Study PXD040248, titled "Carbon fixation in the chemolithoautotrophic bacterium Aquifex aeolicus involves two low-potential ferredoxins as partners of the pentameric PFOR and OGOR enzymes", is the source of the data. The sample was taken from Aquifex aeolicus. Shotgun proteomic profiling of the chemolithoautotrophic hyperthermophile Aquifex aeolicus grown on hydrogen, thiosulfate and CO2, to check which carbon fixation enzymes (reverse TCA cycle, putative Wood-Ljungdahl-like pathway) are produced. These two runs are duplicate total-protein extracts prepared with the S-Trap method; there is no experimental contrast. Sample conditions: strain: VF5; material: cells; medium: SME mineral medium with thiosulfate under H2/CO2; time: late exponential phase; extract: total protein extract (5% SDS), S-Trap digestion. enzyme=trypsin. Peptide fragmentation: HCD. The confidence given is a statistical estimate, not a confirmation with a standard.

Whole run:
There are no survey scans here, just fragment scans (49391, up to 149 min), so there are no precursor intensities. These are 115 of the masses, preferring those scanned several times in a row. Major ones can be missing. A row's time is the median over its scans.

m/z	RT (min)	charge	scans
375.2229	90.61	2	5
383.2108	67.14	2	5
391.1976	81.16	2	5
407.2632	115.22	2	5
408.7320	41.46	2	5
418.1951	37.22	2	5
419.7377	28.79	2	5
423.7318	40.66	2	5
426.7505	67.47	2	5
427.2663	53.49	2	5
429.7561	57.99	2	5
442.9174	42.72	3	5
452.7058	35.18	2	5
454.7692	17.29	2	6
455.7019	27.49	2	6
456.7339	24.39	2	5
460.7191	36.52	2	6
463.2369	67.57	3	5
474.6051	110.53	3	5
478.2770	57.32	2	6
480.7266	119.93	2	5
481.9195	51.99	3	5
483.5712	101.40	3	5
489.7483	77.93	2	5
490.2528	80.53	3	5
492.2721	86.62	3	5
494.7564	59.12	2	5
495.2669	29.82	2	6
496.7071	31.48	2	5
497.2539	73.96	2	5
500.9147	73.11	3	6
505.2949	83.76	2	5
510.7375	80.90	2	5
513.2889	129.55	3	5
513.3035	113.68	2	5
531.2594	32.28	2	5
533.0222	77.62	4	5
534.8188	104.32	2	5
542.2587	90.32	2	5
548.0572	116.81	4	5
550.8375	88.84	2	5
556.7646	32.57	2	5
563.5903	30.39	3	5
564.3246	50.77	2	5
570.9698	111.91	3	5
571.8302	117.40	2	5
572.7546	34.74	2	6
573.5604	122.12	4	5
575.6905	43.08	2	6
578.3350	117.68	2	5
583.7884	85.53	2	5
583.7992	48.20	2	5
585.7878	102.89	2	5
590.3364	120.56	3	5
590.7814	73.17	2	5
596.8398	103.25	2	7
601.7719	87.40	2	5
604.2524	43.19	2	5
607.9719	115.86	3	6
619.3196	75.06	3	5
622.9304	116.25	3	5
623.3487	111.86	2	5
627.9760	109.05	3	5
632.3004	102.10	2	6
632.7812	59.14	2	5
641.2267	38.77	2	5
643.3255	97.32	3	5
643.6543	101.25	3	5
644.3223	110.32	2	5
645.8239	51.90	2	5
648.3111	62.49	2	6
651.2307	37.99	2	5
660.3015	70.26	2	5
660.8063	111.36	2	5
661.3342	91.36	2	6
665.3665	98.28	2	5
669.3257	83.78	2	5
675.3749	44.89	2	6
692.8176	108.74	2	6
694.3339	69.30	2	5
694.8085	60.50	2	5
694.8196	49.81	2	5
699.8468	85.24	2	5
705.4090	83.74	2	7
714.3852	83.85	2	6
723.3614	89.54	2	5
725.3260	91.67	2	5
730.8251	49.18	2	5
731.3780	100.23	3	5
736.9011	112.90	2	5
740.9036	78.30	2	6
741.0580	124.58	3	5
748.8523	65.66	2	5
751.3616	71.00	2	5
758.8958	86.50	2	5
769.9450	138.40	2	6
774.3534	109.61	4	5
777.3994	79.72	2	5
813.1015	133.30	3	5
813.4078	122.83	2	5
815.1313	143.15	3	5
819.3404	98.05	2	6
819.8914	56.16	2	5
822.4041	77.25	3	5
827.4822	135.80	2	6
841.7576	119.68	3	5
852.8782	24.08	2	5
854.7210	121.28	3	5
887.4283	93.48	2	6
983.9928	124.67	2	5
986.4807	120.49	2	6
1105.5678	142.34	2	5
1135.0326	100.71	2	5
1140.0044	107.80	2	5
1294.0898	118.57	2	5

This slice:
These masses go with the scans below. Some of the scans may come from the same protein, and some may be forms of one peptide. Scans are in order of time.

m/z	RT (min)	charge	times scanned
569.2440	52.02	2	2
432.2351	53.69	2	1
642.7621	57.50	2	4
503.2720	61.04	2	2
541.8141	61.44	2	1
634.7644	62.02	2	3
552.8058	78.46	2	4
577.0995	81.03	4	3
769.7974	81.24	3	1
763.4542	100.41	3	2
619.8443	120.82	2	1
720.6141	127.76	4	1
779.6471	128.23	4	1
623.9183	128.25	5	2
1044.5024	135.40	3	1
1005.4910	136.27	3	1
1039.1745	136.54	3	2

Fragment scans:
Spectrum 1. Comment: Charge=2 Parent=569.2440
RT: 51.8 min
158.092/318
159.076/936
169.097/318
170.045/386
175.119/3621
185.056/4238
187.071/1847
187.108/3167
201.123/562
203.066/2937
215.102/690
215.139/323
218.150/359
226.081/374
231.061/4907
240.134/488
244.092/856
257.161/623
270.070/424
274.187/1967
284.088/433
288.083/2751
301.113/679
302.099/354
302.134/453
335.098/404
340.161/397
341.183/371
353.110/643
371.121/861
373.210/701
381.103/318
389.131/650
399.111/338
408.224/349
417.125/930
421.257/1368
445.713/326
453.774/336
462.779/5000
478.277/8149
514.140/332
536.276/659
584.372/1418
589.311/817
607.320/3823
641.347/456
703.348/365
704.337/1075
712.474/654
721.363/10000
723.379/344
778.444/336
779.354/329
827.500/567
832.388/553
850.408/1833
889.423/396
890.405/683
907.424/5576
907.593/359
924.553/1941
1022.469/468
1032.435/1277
Peptide call: DDGENEGFVR
Match confidence: 0.99
Protein: Dihydrolipoyl dehydrogenase (lpdA, O66945)
Assigned peaks:
m/z 158.09: y1-NH3
m/z 159.08: internal GE-CO
m/z 175.12: y1
m/z 187.07: internal GE
m/z 203.07: a2
m/z 226.08: internal EN-H2O
m/z 231.06: b2
m/z 244.09: internal EN
m/z 257.16: y2-NH3
m/z 270.07: b3-H2O
m/z 274.19: y2
m/z 284.09: internal DGE-H2O
m/z 288.08: b3
m/z 301.11: internal GEN
m/z 302.10: internal DGE
m/z 389.13: a4
m/z 399.11: b4-H2O
m/z 417.13: b4
m/z 421.26: y3
m/z 478.28: y4
m/z 514.14: b5-NH3
m/z 589.31: y5-H2O
m/z 607.32: y5
m/z 703.35: y6-H2O
m/z 704.34: y6-NH3
m/z 721.36: y6
m/z 832.39: y7-H2O
m/z 850.41: y7
m/z 889.42: y8-H2O
m/z 890.41: y8-NH3
m/z 907.42: y8

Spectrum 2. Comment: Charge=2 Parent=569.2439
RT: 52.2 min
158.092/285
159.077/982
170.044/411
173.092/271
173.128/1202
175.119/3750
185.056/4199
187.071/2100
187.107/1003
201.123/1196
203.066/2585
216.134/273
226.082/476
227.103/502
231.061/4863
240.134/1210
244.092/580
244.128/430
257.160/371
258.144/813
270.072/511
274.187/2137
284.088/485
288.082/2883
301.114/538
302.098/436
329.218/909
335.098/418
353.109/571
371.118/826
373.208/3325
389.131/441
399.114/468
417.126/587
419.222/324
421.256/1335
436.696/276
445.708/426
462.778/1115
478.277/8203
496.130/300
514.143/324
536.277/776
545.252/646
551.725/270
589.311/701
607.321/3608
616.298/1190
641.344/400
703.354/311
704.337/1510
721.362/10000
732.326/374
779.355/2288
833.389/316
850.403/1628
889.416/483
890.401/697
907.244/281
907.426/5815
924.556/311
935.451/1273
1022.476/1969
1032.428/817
Same precursor as scan 1 and at about the same time. Shared peaks include that scan's y1, y2, y3, y4, y5, y6, y7 and y8.
Peptide call: DDGENEGFVR
Match confidence: 0.99
Protein: Dihydrolipoyl dehydrogenase (lpdA, O66945)
Assigned peaks:
m/z 158.09: y1-NH3
m/z 159.08: internal GE-CO
m/z 175.12: y1
m/z 187.07: internal GE
m/z 203.07: a2
m/z 226.08: internal EN-H2O
m/z 231.06: b2
m/z 244.09: internal EN
m/z 257.16: y2-NH3
m/z 270.07: b3-H2O
m/z 274.19: y2
m/z 284.09: internal DGE-H2O
m/z 288.08: b3
m/z 301.11: internal GEN
m/z 302.10: internal DGE
m/z 389.13: a4
m/z 399.11: b4-H2O
m/z 417.13: b4
m/z 421.26: y3
m/z 445.71: y8-NH3^2
m/z 478.28: y4
m/z 514.14: b5-NH3
m/z 589.31: y5-H2O
m/z 607.32: y5
m/z 703.35: y6-H2O
m/z 704.34: y6-NH3
m/z 721.36: y6
m/z 850.40: y7
m/z 889.42: y8-H2O
m/z 890.40: y8-NH3
m/z 907.43: y8

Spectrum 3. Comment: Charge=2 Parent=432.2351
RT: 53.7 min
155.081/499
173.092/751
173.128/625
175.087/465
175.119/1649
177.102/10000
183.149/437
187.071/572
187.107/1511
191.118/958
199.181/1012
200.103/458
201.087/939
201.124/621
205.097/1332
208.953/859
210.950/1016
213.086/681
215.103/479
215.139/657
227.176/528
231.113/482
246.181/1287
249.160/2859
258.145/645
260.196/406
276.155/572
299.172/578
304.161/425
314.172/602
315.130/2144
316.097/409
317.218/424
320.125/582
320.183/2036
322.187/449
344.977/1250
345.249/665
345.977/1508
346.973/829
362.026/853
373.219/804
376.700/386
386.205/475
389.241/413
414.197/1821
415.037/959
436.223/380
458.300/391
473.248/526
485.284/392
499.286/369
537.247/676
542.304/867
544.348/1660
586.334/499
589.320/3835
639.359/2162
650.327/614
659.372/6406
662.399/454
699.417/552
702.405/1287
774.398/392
Peptide call: GFDAQVVK
Match confidence: 0.90
Protein: Uncharacterized protein aq_1894 (aq_1894, O67734)
Assigned peaks:
m/z 177.10: a2
m/z 205.10: b2
m/z 246.18: y2
m/z 299.17: internal AQV
m/z 315.13: internal DAQ
m/z 320.13: b3
m/z 345.25: y3
m/z 414.20: internal DAQV
m/z 544.35: y5
m/z 659.37: y6

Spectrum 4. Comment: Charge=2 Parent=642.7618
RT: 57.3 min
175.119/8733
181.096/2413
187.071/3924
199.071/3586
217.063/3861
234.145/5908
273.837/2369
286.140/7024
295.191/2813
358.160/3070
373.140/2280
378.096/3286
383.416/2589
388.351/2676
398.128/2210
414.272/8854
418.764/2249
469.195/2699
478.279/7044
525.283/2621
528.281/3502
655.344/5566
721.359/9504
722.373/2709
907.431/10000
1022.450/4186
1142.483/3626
Compared with scan 1, this peptide measures about 147.04 Da heavier. Shared peaks include scan 1's y1, y4, y6 and y8. Shifted by that mass: scan 1's b2 to 378.10 (b3 here).
Peptide call: M[+15.9949]DDGENEGFVR
Match confidence: 0.99
Protein: Dihydrolipoyl dehydrogenase (lpdA, O66945)
Assigned peaks:
m/z 175.12: y1
m/z 199.07: b2-CH4SO
m/z 378.10: b3
m/z 478.28: y4
m/z 721.36: y6
m/z 907.43: y8
m/z 1022.45: y9

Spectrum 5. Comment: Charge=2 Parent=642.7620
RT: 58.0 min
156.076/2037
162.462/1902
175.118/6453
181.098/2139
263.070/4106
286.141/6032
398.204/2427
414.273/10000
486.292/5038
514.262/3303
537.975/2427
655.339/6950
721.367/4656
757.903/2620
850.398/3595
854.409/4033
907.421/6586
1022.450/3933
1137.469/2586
The same precursor as scan 4. Recurring here: that scan's y1, y6, y8 and y9.
Peptide call: M[+15.9949]DDGENEGFVR
Match confidence: 0.99
Protein: Dihydrolipoyl dehydrogenase (lpdA, O66945)
Assigned peaks:
m/z 175.12: y1
m/z 263.07: b2
m/z 721.37: y6
m/z 850.40: y7
m/z 907.42: y8
m/z 1022.45: y9
m/z 1137.47: y10

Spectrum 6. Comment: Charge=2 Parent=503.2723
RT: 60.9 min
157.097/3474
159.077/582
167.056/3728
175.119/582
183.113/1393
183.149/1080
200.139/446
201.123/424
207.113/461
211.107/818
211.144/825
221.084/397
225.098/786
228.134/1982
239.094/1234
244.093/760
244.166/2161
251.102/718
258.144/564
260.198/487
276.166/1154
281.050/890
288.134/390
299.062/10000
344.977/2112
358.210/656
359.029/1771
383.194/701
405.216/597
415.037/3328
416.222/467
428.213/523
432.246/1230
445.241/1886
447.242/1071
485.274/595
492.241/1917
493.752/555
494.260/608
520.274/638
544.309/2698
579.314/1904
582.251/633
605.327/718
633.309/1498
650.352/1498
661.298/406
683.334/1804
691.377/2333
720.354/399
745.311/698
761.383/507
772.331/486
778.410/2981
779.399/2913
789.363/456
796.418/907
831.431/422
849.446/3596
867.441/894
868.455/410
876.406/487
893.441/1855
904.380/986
Peptide call: GVASFVSNPK
Match confidence: 0.99
Protein: Dihydrolipoyl dehydrogenase (lpdA, O66945)
Assigned peaks:
m/z 157.10: b2
m/z 200.14: a3
m/z 228.13: b3
m/z 244.17: y2
m/z 258.14: internal VAS
m/z 358.21: y3
m/z 405.22: internal VASF
m/z 416.22: y8-H2O^2
m/z 428.21: y4-NH3
m/z 445.24: y4
m/z 544.31: y5
m/z 691.38: y6
m/z 761.38: y7-NH3
m/z 778.41: y7
m/z 831.43: y8-H2O
m/z 849.45: y8

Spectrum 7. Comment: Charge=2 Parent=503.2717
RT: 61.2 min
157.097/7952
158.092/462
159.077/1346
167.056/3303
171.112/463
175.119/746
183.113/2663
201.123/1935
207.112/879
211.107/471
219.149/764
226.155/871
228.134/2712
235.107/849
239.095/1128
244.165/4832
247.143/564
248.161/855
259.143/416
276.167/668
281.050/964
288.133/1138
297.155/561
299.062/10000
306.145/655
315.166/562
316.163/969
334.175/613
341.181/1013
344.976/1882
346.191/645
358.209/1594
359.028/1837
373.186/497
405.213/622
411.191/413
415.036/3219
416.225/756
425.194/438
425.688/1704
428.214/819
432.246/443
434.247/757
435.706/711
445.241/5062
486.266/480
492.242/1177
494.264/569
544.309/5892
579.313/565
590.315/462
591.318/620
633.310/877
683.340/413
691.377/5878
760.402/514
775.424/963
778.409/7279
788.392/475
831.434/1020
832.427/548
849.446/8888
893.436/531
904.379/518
Same precursor as scan 6 and at about the same time. The peaks in common include that scan's b3, y2, y3, y4, y5, y6, y7 and y8.
Peptide call: GVASFVSNPK
Match confidence: 0.99
Protein: Dihydrolipoyl dehydrogenase (lpdA, O66945)
Assigned peaks:
m/z 157.10: b2
m/z 159.08: internal AS
m/z 171.11: internal VA
m/z 207.11: internal SF-CO
m/z 219.15: internal FV-CO
m/z 226.16: y2-H2O
m/z 228.13: b3
m/z 235.11: internal SF
m/z 244.17: y2
m/z 247.14: internal FV
m/z 288.13: internal ASF-H2O
m/z 297.16: b4-H2O
m/z 306.15: internal ASF
m/z 315.17: b4
m/z 316.16: internal SFV-H2O
m/z 334.18: internal SFV
m/z 341.18: y3-NH3
m/z 346.19: y6^2
m/z 358.21: y3
m/z 405.21: internal VASF
m/z 416.23: y8-H2O^2
m/z 428.21: y4-NH3
m/z 445.24: y4
m/z 494.26: precursor-H2O^2
m/z 544.31: y5
m/z 691.38: y6
m/z 760.40: y7-H2O
m/z 778.41: y7
m/z 831.43: y8-H2O
m/z 832.43: y8-NH3
m/z 849.45: y8

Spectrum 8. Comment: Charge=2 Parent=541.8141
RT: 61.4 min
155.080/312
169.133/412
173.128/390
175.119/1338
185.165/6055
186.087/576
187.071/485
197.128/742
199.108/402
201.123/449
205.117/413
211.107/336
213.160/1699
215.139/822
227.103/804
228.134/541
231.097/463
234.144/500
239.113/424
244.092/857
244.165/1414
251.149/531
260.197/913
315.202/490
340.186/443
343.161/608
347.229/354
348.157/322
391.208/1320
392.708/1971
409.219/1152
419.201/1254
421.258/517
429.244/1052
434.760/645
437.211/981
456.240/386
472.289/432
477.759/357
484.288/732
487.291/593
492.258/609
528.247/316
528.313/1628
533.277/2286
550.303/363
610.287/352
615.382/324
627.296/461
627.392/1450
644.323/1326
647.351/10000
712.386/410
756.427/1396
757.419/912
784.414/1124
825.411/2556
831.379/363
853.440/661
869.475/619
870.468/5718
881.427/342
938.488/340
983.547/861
Peptide call: VLNEVVNAPK
Match confidence: 0.99
Protein: CBS domain-containing protein (aq_040, O66456)
Assigned peaks:
m/z 185.17: a2
m/z 213.16: b2
m/z 244.17: y2
m/z 315.20: y3
m/z 343.16: internal NEV
m/z 429.24: y4
m/z 456.24: b4
m/z 528.31: y5
m/z 756.43: y7
m/z 853.44: y8-NH3
m/z 870.47: y8
m/z 983.55: y9
Probable second peptide in the scan: EGLHPEFVR [z=2] - y1 175.12, b2 187.07, y3 421.26, b4 437.21, y5 647.35, y6 784.41

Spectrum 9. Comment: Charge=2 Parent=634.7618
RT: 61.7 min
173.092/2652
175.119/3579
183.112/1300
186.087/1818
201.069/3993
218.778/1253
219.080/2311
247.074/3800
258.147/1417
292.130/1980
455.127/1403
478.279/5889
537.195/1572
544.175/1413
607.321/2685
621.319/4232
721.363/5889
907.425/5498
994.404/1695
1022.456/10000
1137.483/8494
Relative to scan 4, the neutral mass is about 16.00 Da lighter. The peaks in common include that scan's y1, y4, y6, y8 and y9.
Peptide call: MDDGENEGFVR
Match confidence: 0.99
Protein: Dihydrolipoyl dehydrogenase (lpdA, O66945)
Assigned peaks:
m/z 175.12: y1
m/z 219.08: a2
m/z 247.07: b2
m/z 478.28: y4
m/z 607.32: y5
m/z 721.36: y6
m/z 907.43: y8
m/z 1022.46: y9
m/z 1137.48: y10

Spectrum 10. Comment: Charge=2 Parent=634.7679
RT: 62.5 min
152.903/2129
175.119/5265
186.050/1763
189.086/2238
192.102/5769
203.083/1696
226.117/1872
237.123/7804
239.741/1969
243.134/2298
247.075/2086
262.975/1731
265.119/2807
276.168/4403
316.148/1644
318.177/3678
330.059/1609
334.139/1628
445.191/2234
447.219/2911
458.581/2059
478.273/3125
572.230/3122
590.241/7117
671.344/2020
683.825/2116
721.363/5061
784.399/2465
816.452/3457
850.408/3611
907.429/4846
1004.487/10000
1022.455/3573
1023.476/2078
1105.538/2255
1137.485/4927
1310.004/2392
Same precursor as scan 9. Shared peaks include that scan's b2, y1, y4, y6, y8, y9 and y10.
Peptide call: MDDGENEGFVR
Match confidence: 0.90
Protein: Dihydrolipoyl dehydrogenase (lpdA, O66945)
Assigned peaks:
m/z 175.12: y1
m/z 247.08: b2
m/z 334.14: internal EGF
m/z 478.27: y4
m/z 721.36: y6
m/z 850.41: y7
m/z 907.43: y8
m/z 1022.46: y9
m/z 1137.49: y10

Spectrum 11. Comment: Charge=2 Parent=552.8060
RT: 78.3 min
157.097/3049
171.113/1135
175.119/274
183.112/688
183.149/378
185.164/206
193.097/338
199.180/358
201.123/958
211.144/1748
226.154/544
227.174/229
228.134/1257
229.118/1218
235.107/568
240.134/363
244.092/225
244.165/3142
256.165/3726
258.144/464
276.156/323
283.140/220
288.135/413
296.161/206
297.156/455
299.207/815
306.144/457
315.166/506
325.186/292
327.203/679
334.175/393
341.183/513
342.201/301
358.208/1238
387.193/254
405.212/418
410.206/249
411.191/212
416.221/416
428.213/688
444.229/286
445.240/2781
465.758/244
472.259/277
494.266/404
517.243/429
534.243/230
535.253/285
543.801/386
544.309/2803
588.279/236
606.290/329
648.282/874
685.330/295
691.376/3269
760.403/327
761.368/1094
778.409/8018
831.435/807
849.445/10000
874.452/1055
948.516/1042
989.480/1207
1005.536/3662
Against scan 6, this peptide measures about 99.07 Da heavier. Recurring here: scan 6's y2, y3, y4, y5, y6, y7 and y8. Moved by the same mass: that scan's b2 to 256.17 (b3 here), b3 to 327.20 (b4 here).
Peptide call: VGVASFVSNPK
Match confidence: 0.99
Protein: Dihydrolipoyl dehydrogenase (lpdA, O66945)
Assigned peaks:
m/z 157.10: b2
m/z 171.11: internal VA
m/z 226.15: y2-H2O
m/z 228.13: internal GVA
m/z 235.11: internal SF
m/z 240.13: internal VAS-H2O
m/z 244.17: y2
m/z 256.17: b3
m/z 258.14: internal VAS
m/z 288.14: internal ASF-H2O
m/z 299.21: a4
m/z 306.14: internal ASF
m/z 315.17: internal GVAS
m/z 327.20: b4
m/z 334.18: internal SFV
m/z 341.18: y3-NH3
m/z 358.21: y3
m/z 405.21: internal VASF
m/z 416.22: y8-H2O^2
m/z 428.21: y4-NH3
m/z 445.24: y4
m/z 465.76: y9-H2O^2
m/z 494.27: y10-H2O^2
m/z 543.80: precursor-H2O^2
m/z 544.31: y5
m/z 691.38: y6
m/z 760.40: y7-H2O
m/z 778.41: y7
m/z 831.44: y8-H2O
m/z 849.45: y8
m/z 948.52: y9
m/z 1005.54: y10

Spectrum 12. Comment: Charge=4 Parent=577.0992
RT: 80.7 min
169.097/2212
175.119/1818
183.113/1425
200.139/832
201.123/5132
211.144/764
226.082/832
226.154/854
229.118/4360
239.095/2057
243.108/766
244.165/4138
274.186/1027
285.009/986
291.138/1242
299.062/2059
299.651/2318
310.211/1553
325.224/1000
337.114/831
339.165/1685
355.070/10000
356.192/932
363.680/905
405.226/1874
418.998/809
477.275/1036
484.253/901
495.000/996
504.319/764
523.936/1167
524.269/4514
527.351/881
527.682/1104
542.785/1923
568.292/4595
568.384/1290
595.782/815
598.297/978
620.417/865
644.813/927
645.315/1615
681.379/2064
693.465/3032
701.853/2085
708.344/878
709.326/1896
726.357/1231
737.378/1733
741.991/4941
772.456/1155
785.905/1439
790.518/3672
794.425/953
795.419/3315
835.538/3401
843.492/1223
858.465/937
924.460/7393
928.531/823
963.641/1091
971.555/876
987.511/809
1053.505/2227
Peptide call: QVQQNQPPPIVIKPVAPVKPK
Match confidence: 0.99
Protein: Uncharacterized protein aq_1894 (aq_1894, O67734)
Assigned peaks:
m/z 200.14: a2
m/z 226.15: y2-H2O
m/z 244.17: y2
m/z 310.21: internal PIV
m/z 325.22: internal KPV
m/z 339.17: b3-NH3
m/z 356.19: b3
m/z 484.25: b4
m/z 495.00: y14^3
m/z 504.32: internal PPPIV
m/z 527.35: y15^3
m/z 527.68: y15^3 iso1
m/z 568.38: y5
m/z 598.30: b5
m/z 693.47: y13^2
m/z 708.34: b6-H2O
m/z 709.33: b6-NH3
m/z 726.36: b6
m/z 741.99: y14^2
m/z 790.52: y15^2
m/z 835.54: y8
m/z 963.64: y9

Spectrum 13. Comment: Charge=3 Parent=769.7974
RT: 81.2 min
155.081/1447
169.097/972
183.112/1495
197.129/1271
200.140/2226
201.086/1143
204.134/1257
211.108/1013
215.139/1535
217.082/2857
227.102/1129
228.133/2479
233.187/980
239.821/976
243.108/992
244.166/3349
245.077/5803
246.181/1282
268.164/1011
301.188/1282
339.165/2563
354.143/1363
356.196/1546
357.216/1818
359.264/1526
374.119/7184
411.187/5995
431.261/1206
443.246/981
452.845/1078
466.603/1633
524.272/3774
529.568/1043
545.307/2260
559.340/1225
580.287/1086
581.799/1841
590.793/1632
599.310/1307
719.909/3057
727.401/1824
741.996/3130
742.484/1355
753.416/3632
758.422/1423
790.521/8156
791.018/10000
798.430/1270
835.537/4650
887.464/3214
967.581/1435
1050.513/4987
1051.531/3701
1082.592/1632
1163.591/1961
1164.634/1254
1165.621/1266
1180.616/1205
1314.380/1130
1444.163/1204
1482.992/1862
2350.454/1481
Peptide call: QVQQNQPPPIVIKPVAPVKPK as its M+2 isotope
Match confidence: 0.90
Protein: Uncharacterized protein aq_1894 (aq_1894, O67734)
Assigned peaks:
m/z 200.14: a2
m/z 211.11: b2-NH3
m/z 228.13: b2
m/z 244.17: y2
m/z 268.16: internal PVA
m/z 339.17: b3-NH3
m/z 356.20: b3
m/z 580.29: b5-H2O
m/z 727.40: b13-NH3^2
m/z 742.00: y14^2
m/z 790.52: y15^2
m/z 791.02: y15^2 iso1
m/z 835.54: y8
m/z 967.58: b18^2
m/z 1482.99: y14

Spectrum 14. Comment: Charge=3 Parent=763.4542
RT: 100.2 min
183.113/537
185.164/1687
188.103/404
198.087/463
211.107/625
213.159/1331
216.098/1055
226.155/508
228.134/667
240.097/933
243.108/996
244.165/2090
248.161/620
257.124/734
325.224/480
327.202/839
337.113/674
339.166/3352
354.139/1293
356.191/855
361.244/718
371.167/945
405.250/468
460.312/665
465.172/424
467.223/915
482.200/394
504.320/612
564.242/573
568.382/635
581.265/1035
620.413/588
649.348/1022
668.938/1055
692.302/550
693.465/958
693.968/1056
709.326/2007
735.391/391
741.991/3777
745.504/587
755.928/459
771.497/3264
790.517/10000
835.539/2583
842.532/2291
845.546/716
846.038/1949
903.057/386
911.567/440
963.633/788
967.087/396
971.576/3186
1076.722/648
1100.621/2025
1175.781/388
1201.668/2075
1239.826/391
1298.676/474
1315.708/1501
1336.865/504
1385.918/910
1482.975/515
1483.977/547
Against scan 12, the neutral mass is about 17.03 Da lighter. Recurring here: scan 12's y2, y5, y8, y9, y13^2, y14^2 and y15^2. Moved by the same mass: scan 12's b3 to 339.17, b4 to 467.22, b5 to 581.27, b6 to 709.33.
Peptide call: [-17.0265]-QVQQNQPPPIVIKPVAPVKPK
Match confidence: 0.99
Protein: Uncharacterized protein aq_1894 (aq_1894, O67734)
Assigned peaks:
m/z 183.11: a2
m/z 211.11: b2
m/z 226.16: y2-H2O
m/z 228.13: internal VQ
m/z 243.11: internal QN
m/z 244.17: y2
m/z 257.12: internal QQ
m/z 325.22: internal KPV
m/z 339.17: b3
m/z 356.19: internal VQQ
m/z 371.17: internal QQN
m/z 405.25: internal PPPI
m/z 467.22: b4
m/z 504.32: internal PPPIV
m/z 564.24: b5-NH3
m/z 568.38: y5
m/z 581.27: b5
m/z 692.30: b6-NH3
m/z 693.47: y13^2
m/z 693.97: y13^2 iso1
m/z 709.33: b6
m/z 741.99: y14^2
m/z 790.52: y15^2
m/z 835.54: y8
m/z 846.04: y16-NH3^2
m/z 903.06: y17-NH3^2
m/z 911.57: y17^2
m/z 963.63: y9
m/z 967.09: y18-NH3^2
m/z 1076.72: y10
m/z 1175.78: y11
m/z 1385.92: y13
m/z 1482.98: y14
m/z 1483.98: y14 iso1
Probable second peptide in the scan: VLNTEEAPTIVITK [z=2] - b2 213.16, y2 248.16, b3 327.20, y3 361.24, y4 460.31, y7 771.50, y8 842.53, y9 971.58, y10 1100.62, y11 1201.67, y12 1315.71

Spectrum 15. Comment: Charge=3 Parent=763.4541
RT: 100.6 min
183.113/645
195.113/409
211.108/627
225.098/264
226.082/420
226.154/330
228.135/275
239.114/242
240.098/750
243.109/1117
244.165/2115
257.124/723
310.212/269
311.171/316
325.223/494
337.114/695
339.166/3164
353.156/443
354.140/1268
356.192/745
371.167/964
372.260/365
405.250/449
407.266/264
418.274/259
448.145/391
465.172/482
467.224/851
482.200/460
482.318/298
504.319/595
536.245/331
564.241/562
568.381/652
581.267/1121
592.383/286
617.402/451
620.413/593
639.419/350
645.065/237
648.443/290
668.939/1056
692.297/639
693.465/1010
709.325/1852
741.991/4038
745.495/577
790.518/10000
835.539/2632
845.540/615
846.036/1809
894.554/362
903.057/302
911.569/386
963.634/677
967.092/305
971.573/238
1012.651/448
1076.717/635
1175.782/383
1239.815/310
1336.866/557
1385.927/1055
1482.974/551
The same precursor as scan 14 and at about the same time. The peaks in common include scan 14's y10, y11, y13, y13^2, y14, y14^2, y15^2 and y17^2.
Peptide call: [-17.0265]-QVQQNQPPPIVIKPVAPVKPK
Match confidence: 0.99
Protein: Uncharacterized protein aq_1894 (aq_1894, O67734)
Assigned peaks:
m/z 183.11: a2
m/z 195.11: internal PP
m/z 211.11: b2
m/z 226.15: y2-H2O
m/z 228.14: internal VQ
m/z 243.11: internal QN
m/z 244.17: y2
m/z 257.12: internal QQ
m/z 310.21: internal PIV
m/z 311.17: a3
m/z 325.22: internal KPV
m/z 339.17: b3
m/z 356.19: internal VQQ
m/z 371.17: internal QQN
m/z 372.26: y3
m/z 405.25: internal PPPI
m/z 407.27: internal PPIV
m/z 418.27: y8^2
m/z 467.22: b4
m/z 482.32: y9^2
m/z 504.32: internal PPPIV
m/z 564.24: b5-NH3
m/z 568.38: y5
m/z 581.27: b5
m/z 592.38: internal PVAPVK
m/z 617.40: internal PPPIVI
m/z 639.42: y6
m/z 648.44: internal PPIVIK
m/z 692.30: b6-NH3
m/z 693.47: y13^2
m/z 709.33: b6
m/z 741.99: y14^2
m/z 790.52: y15^2
m/z 835.54: y8
m/z 846.04: y16-NH3^2
m/z 903.06: y17-NH3^2
m/z 911.57: y17^2
m/z 963.63: y9
m/z 967.09: y18-NH3^2
m/z 1076.72: y10
m/z 1175.78: y11
m/z 1385.93: y13
m/z 1482.97: y14

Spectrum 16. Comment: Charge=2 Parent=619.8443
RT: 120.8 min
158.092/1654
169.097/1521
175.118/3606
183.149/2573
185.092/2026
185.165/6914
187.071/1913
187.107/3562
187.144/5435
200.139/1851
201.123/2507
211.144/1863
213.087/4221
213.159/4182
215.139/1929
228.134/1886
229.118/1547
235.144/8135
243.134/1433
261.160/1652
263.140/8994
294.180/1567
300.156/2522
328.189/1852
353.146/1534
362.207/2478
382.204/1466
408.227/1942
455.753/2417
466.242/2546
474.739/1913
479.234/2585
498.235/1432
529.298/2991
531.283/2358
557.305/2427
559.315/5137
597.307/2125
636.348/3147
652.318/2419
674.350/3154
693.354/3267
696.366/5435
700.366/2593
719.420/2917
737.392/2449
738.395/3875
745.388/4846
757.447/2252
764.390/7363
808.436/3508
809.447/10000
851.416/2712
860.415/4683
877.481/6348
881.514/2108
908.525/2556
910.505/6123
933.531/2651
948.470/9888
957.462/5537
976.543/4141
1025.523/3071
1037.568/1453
Peptide call: VYVLAGDINFK
Match confidence: 0.99
Protein: CBS domain-containing protein (aq_040, O66456)
Assigned peaks:
m/z 235.14: a2
m/z 263.14: b2
m/z 294.18: y2
m/z 362.21: b3
m/z 408.23: y3
m/z 693.35: y6
m/z 700.37: b7-H2O
m/z 764.39: y7
m/z 877.48: y8
m/z 976.54: y9

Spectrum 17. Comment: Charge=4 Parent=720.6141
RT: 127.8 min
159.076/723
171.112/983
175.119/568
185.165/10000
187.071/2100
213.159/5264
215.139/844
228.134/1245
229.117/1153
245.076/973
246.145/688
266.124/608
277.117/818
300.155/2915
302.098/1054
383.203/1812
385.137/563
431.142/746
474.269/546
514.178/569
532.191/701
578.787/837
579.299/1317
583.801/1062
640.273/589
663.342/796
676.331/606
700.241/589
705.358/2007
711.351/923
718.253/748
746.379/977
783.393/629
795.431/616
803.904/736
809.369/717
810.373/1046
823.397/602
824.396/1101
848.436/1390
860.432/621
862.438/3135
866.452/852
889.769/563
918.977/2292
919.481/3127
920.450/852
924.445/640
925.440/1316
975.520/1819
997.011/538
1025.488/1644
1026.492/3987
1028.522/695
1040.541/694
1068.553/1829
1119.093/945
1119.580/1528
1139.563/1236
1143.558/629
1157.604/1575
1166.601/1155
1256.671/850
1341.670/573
Peptide call: IVADDETGEILGC[+57.0215]HIVGPHAGELIHQV
Match confidence: 0.90
Protein: Dihydrolipoyl dehydrogenase (lpdA, O66945)
Assigned peaks:
m/z 159.08: internal TG
m/z 171.11: internal VA
m/z 185.17: a2
m/z 187.07: internal AD
m/z 213.16: b2
m/z 228.13: y2-H2O
m/z 229.12: y2-NH3
m/z 245.08: internal DE
m/z 246.15: y2
m/z 266.12: internal HQ
m/z 300.16: internal GEI
m/z 302.10: internal ADD
m/z 383.20: y3
m/z 431.14: internal ADDE
m/z 579.30: y11^2
m/z 746.38: y21^3
m/z 795.43: y7
m/z 862.44: y16^2
m/z 889.77: y25^3
m/z 918.98: y17^2
m/z 919.48: y17^2 iso1
m/z 975.52: y18^2
m/z 1068.55: y20^2
m/z 1157.60: y11
m/z 1256.67: y12

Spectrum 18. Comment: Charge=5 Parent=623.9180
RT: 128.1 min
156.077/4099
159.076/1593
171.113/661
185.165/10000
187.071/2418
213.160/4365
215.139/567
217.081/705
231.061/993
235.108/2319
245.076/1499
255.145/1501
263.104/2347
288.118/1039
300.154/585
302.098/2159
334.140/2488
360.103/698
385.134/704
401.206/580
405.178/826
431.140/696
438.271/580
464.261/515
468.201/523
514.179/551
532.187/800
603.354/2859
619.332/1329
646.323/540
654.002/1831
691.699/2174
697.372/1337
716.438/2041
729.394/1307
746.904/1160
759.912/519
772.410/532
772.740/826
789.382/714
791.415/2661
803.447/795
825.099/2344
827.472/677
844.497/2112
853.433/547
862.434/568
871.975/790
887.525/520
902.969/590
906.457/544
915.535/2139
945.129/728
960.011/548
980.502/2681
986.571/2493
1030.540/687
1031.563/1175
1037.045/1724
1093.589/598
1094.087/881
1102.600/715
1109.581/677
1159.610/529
Compared with scan 17, this peptide measures about 236.13 Da heavier. Recurring here: that scan's b2. Shifted by that mass, divided by the ion's charge: scan 17's y3 to 619.33 (y5 here), y7 to 1031.56 (y9 here), y11^2 to 697.37 (y13^2 here), y16^2 to 980.50 (y18^2 here), y17^2 to 1037.05 (y19^2 here).
Peptide call: IVADDETGEILGC[+57.0215]HIVGPHAGELIHQVVH
Match confidence: 0.99
Protein: Dihydrolipoyl dehydrogenase (lpdA, O66945)
Assigned peaks:
m/z 156.08: y1
m/z 159.08: internal TG
m/z 171.11: internal VA
m/z 185.17: a2
m/z 187.07: internal AD
m/z 213.16: b2
m/z 217.08: internal DE-CO
m/z 231.06: internal DD
m/z 245.08: internal DE
m/z 255.15: y2
m/z 288.12: internal ETG
m/z 300.15: internal GEI
m/z 302.10: internal ADD
m/z 360.10: internal DDE
m/z 401.21: internal TGEI
m/z 431.14: internal ADDE
m/z 464.26: y4-H2O
m/z 468.20: internal LGC[+57.0215]H
m/z 619.33: y5
m/z 654.00: y18^3
m/z 691.70: y19^3
m/z 697.37: y13^2
m/z 729.39: y20^3
m/z 746.90: y14^2
m/z 772.41: y21^3
m/z 772.74: y21^3 iso1
m/z 791.42: y22^3
m/z 803.45: y15^2
m/z 825.10: y23^3
m/z 871.98: y16^2
m/z 906.46: y25^3
m/z 980.50: y18^2
m/z 1031.56: y9
m/z 1037.05: y19^2
m/z 1093.59: y20^2
m/z 1094.09: y20^2 iso1
m/z 1102.60: y10

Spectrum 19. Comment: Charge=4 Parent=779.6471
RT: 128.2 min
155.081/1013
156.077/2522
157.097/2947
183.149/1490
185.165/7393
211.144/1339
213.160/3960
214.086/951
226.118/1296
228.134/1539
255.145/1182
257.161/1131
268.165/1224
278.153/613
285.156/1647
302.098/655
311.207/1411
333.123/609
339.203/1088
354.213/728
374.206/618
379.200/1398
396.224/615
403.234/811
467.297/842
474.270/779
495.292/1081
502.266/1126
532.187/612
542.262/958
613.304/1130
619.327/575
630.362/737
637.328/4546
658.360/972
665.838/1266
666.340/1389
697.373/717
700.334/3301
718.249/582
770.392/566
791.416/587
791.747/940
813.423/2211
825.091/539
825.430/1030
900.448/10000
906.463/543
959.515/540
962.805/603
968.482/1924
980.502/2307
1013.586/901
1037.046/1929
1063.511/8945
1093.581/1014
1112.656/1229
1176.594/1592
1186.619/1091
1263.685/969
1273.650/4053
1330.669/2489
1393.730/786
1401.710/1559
Same neutral mass as scan 18, at another charge and at about the same time. Recurring here: that scan's y5, y13^2, y18^2, y19^2, y20^2, y22^3, y23^3 and y25^3.
Peptide call: IVADDETGEILGC[+57.0215]HIVGPHAGELIHQVVH
Match confidence: 0.90
Protein: Dihydrolipoyl dehydrogenase (lpdA, O66945)
Assigned peaks:
m/z 156.08: y1
m/z 185.17: a2
m/z 213.16: b2
m/z 255.15: y2
m/z 302.10: internal ADD
m/z 354.21: y3
m/z 619.33: y5
m/z 697.37: y13^2
m/z 791.42: y22^3
m/z 791.75: y22^3 iso1
m/z 825.09: y23^3
m/z 825.43: y23^3 iso1
m/z 906.46: y25^3
m/z 968.48: y27^3
m/z 980.50: y18^2
m/z 1037.05: y19^2
m/z 1093.58: y20^2
m/z 1186.62: y22^2
m/z 1393.73: y13

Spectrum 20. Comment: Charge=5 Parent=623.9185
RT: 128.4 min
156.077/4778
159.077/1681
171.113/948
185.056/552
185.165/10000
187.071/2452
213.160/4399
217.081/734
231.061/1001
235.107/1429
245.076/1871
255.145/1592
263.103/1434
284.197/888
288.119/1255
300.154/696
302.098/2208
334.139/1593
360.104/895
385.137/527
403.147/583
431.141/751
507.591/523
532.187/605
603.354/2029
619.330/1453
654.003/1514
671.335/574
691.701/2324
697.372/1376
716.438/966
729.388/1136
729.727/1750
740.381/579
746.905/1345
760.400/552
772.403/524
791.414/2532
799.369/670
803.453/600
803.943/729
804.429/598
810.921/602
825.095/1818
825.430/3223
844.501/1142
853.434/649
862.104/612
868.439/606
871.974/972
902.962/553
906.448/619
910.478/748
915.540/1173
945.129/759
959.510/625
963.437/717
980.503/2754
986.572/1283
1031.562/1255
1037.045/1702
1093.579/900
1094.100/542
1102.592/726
The same precursor as scan 18 and at about the same time. Shared peaks include that scan's y19^2, y19^3, y20^2, y20^3, y21^3, y22^3, y23^3 and y25^3.
Peptide call: IVADDETGEILGC[+57.0215]HIVGPHAGELIHQVVH
Match confidence: 0.99
Protein: Dihydrolipoyl dehydrogenase (lpdA, O66945)
Assigned peaks:
m/z 156.08: y1
m/z 159.08: internal TG
m/z 171.11: internal VA
m/z 185.17: a2
m/z 187.07: internal AD
m/z 213.16: b2
m/z 217.08: internal DE-CO
m/z 231.06: internal DD
m/z 245.08: internal DE
m/z 255.15: y2
m/z 284.20: b3
m/z 288.12: internal ETG
m/z 300.15: internal GEI
m/z 302.10: internal ADD
m/z 360.10: internal DDE
m/z 403.15: internal DETG
m/z 431.14: internal ADDE
m/z 619.33: y5
m/z 654.00: y18^3
m/z 691.70: y19^3
m/z 697.37: y13^2
m/z 729.39: y20^3
m/z 729.73: y20^3 iso1
m/z 746.91: y14^2
m/z 772.40: y21^3
m/z 791.41: y22^3
m/z 803.45: y15^2
m/z 825.10: y23^3
m/z 825.43: y23^3 iso1
m/z 871.97: y16^2
m/z 906.45: y25^3
m/z 980.50: y18^2
m/z 1031.56: y9
m/z 1037.05: y19^2
m/z 1093.58: y20^2
m/z 1102.59: y10

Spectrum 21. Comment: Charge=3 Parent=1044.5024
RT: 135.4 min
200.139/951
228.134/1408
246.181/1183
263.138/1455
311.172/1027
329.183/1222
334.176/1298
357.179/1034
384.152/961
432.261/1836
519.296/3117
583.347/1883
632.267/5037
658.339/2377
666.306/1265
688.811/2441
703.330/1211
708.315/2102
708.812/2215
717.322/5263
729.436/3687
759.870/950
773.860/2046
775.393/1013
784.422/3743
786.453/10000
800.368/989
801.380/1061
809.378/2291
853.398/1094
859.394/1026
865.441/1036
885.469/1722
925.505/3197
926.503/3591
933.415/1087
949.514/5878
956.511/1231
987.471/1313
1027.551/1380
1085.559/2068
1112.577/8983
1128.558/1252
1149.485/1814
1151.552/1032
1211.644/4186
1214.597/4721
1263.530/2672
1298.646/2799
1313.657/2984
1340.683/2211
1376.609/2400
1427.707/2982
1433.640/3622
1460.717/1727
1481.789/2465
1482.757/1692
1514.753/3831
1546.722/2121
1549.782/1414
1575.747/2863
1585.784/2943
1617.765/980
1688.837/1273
Peptide call: TM[+15.9949]YSHPSLSENIGIASSEVYYGPISWVK
Match confidence: 0.98
Protein: Dihydrolipoyl dehydrogenase (lpdA, O66945)
Assigned peaks:
m/z 200.14: internal NI-CO
m/z 228.13: internal NI
m/z 246.18: y2
m/z 263.14: internal VY
m/z 329.18: internal GIAS
m/z 357.18: internal ENI
m/z 384.15: a3
m/z 432.26: y3
m/z 519.30: y4
m/z 632.27: b11^2
m/z 688.81: b12^2
m/z 708.32: b13-H2O^2
m/z 708.81: b13-NH3^2
m/z 717.32: b13^2
m/z 729.44: y6
m/z 773.86: b14^2
m/z 786.45: y7
m/z 800.37: b15-H2O^2
m/z 809.38: b15^2
m/z 933.42: b8
m/z 949.51: y8
m/z 1112.58: y9
m/z 1149.49: b10
m/z 1211.64: y10
m/z 1263.53: b11
m/z 1340.68: y11
m/z 1376.61: b12
m/z 1427.71: y12
m/z 1433.64: b13
m/z 1514.75: y13
m/z 1546.72: b14
m/z 1585.78: y14
m/z 1617.77: b15

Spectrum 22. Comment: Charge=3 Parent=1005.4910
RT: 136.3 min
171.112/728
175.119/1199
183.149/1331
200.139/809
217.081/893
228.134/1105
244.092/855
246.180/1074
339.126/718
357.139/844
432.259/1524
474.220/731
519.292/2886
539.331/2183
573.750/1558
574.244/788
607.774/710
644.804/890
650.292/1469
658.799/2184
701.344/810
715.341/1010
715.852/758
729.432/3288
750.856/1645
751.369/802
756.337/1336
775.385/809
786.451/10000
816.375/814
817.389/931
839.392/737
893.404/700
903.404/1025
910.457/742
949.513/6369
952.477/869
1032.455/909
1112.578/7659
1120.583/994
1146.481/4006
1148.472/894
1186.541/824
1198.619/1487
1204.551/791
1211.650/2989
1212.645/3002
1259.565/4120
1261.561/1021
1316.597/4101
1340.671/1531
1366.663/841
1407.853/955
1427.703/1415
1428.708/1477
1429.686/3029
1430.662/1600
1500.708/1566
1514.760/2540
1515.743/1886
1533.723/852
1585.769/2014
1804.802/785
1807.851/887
Against scan 21, the neutral mass is about 117.03 Da lighter. The peaks in common include that scan's y7, y8, y9, y10, y11, y12, y13 and y14. Moved by the same mass, divided by the ion's charge: scan 21's b8 to 816.38 (b7 here), b10 to 1032.46 (b9 here), b11 to 1146.48 (b10 here), b11^2 to 573.75 (b10^2 here), b12 to 1259.57 (b11 here).
Peptide call: MYSHPSLSENIGIASSEVYYGPISWVK
Match confidence: 0.99
Protein: Dihydrolipoyl dehydrogenase (lpdA, O66945)
Assigned peaks:
m/z 171.11: internal IG
m/z 200.14: internal NI-CO
m/z 217.08: internal SE
m/z 228.13: internal NI
m/z 244.09: internal EN
m/z 246.18: y2
m/z 432.26: y3
m/z 519.29: y4
m/z 573.75: b10^2
m/z 650.29: b12-NH3^2
m/z 658.80: b12^2
m/z 715.34: b13^2
m/z 729.43: y6
m/z 750.86: b14^2
m/z 786.45: y7
m/z 816.38: b7
m/z 893.40: b17-H2O^2
m/z 903.40: b8
m/z 949.51: y8
m/z 1032.46: b9
m/z 1112.58: y9
m/z 1146.48: b10
m/z 1211.65: y10
m/z 1212.65: y10 iso1
m/z 1259.57: b11
m/z 1316.60: b12
m/z 1340.67: y11
m/z 1427.70: y12
m/z 1428.71: y12 iso1
m/z 1429.69: b13
m/z 1500.71: b14
m/z 1514.76: y13
m/z 1585.77: y14

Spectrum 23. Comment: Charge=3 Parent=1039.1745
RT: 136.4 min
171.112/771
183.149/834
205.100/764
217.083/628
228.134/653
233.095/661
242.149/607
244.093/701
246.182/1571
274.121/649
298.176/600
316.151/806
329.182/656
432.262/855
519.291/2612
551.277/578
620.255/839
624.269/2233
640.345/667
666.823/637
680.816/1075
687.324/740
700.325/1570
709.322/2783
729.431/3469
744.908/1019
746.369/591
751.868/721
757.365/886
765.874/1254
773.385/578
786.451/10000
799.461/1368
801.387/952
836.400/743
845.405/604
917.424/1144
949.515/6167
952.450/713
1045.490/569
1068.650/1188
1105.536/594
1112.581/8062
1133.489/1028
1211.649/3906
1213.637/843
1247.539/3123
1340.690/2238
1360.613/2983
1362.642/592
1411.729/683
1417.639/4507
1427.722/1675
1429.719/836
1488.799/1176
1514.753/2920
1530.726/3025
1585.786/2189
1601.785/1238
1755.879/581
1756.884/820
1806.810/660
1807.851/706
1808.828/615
Against scan 21, this peptide measures about 15.98 Da lighter. Shared peaks include that scan's y7, y8, y9, y10, y11, y12, y13 and y14. Shifted by that mass, divided by the ion's charge: scan 21's b8 to 917.42, b10 to 1133.49, b11 to 1247.54, b11^2 to 624.27, b12 to 1360.61.
Peptide call: TMYSHPSLSENIGIASSEVYYGPISWVK
Match confidence: 0.99
Protein: Dihydrolipoyl dehydrogenase (lpdA, O66945)
Assigned peaks:
m/z 171.11: internal IG
m/z 205.10: a2
m/z 217.08: internal SE
m/z 228.13: internal NI
m/z 233.10: b2
m/z 242.15: internal GIA
m/z 244.09: internal EN
m/z 246.18: y2
m/z 274.12: internal SW
m/z 298.18: internal PSL
m/z 316.15: internal SEV
m/z 329.18: internal GIAS
m/z 432.26: y3
m/z 519.29: y4
m/z 620.26: b5
m/z 624.27: b11^2
m/z 680.82: b12^2
m/z 700.33: b13-H2O^2
m/z 709.32: b13^2
m/z 729.43: y6
m/z 765.87: b14^2
m/z 786.45: y7
m/z 801.39: b15^2
m/z 836.40: b16-NH3^2
m/z 917.42: b8
m/z 949.52: y8
m/z 1112.58: y9
m/z 1133.49: b10
m/z 1211.65: y10
m/z 1247.54: b11
m/z 1340.69: y11
m/z 1360.61: b12
m/z 1417.64: b13
m/z 1427.72: y12
m/z 1514.75: y13
m/z 1530.73: b14
m/z 1585.79: y14
m/z 1601.79: b15
m/z 1755.88: y16
m/z 1756.88: y16 iso1

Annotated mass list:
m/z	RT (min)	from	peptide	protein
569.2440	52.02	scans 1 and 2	DDGENEGFVR	lpdA
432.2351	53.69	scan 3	GFDAQVVK	aq_1894
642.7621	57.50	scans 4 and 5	M[+15.9949]DDGENEGFVR	lpdA
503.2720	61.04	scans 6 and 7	GVASFVSNPK	lpdA
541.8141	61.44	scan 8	VLNEVVNAPK	CBS domain-containing protein (O66456)
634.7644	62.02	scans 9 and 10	MDDGENEGFVR	lpdA
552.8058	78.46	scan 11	VGVASFVSNPK	lpdA
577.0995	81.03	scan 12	QVQQNQPPPIVIKPVAPVKPK	aq_1894
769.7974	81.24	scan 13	QVQQNQPPPIVIKPVAPVKPK as its M+2 isotope	aq_1894
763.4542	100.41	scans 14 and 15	[-17.0265]-QVQQNQPPPIVIKPVAPVKPK	aq_1894
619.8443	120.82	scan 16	VYVLAGDINFK	CBS domain-containing protein (O66456)
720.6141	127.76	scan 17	IVADDETGEILGC[+57.0215]HIVGPHAGELIHQV	lpdA
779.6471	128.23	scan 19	IVADDETGEILGC[+57.0215]HIVGPHAGELIHQVVH	lpdA
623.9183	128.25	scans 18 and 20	IVADDETGEILGC[+57.0215]HIVGPHAGELIHQVVH	lpdA
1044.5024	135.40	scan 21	TM[+15.9949]YSHPSLSENIGIASSEVYYGPISWVK	lpdA
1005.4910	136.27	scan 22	MYSHPSLSENIGIASSEVYYGPISWVK	lpdA
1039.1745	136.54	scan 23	TMYSHPSLSENIGIASSEVYYGPISWVK	lpdA

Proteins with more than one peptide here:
- Scans 1, 2, 4, 5, 6, 7, 9, 10, 11, 17, 18, 19, 20, 21, 22 and 23: 8 peptides of Dihydrolipoyl dehydrogenase (lpdA, O66945). These scans cover residues 371-381, 383-422 and 436-463 of its 465 residues.
- Scans 3, 12, 13, 14 and 15: 2 peptides of Uncharacterized protein aq_1894 (aq_1894, O67734). These scans cover residues 78-98 and 195-202 of its 237 residues.
- Scans 8 and 16: 2 peptides of CBS domain-containing protein (aq_040, O66456). These scans cover residues 279-288 and 382-392 of its 406 residues.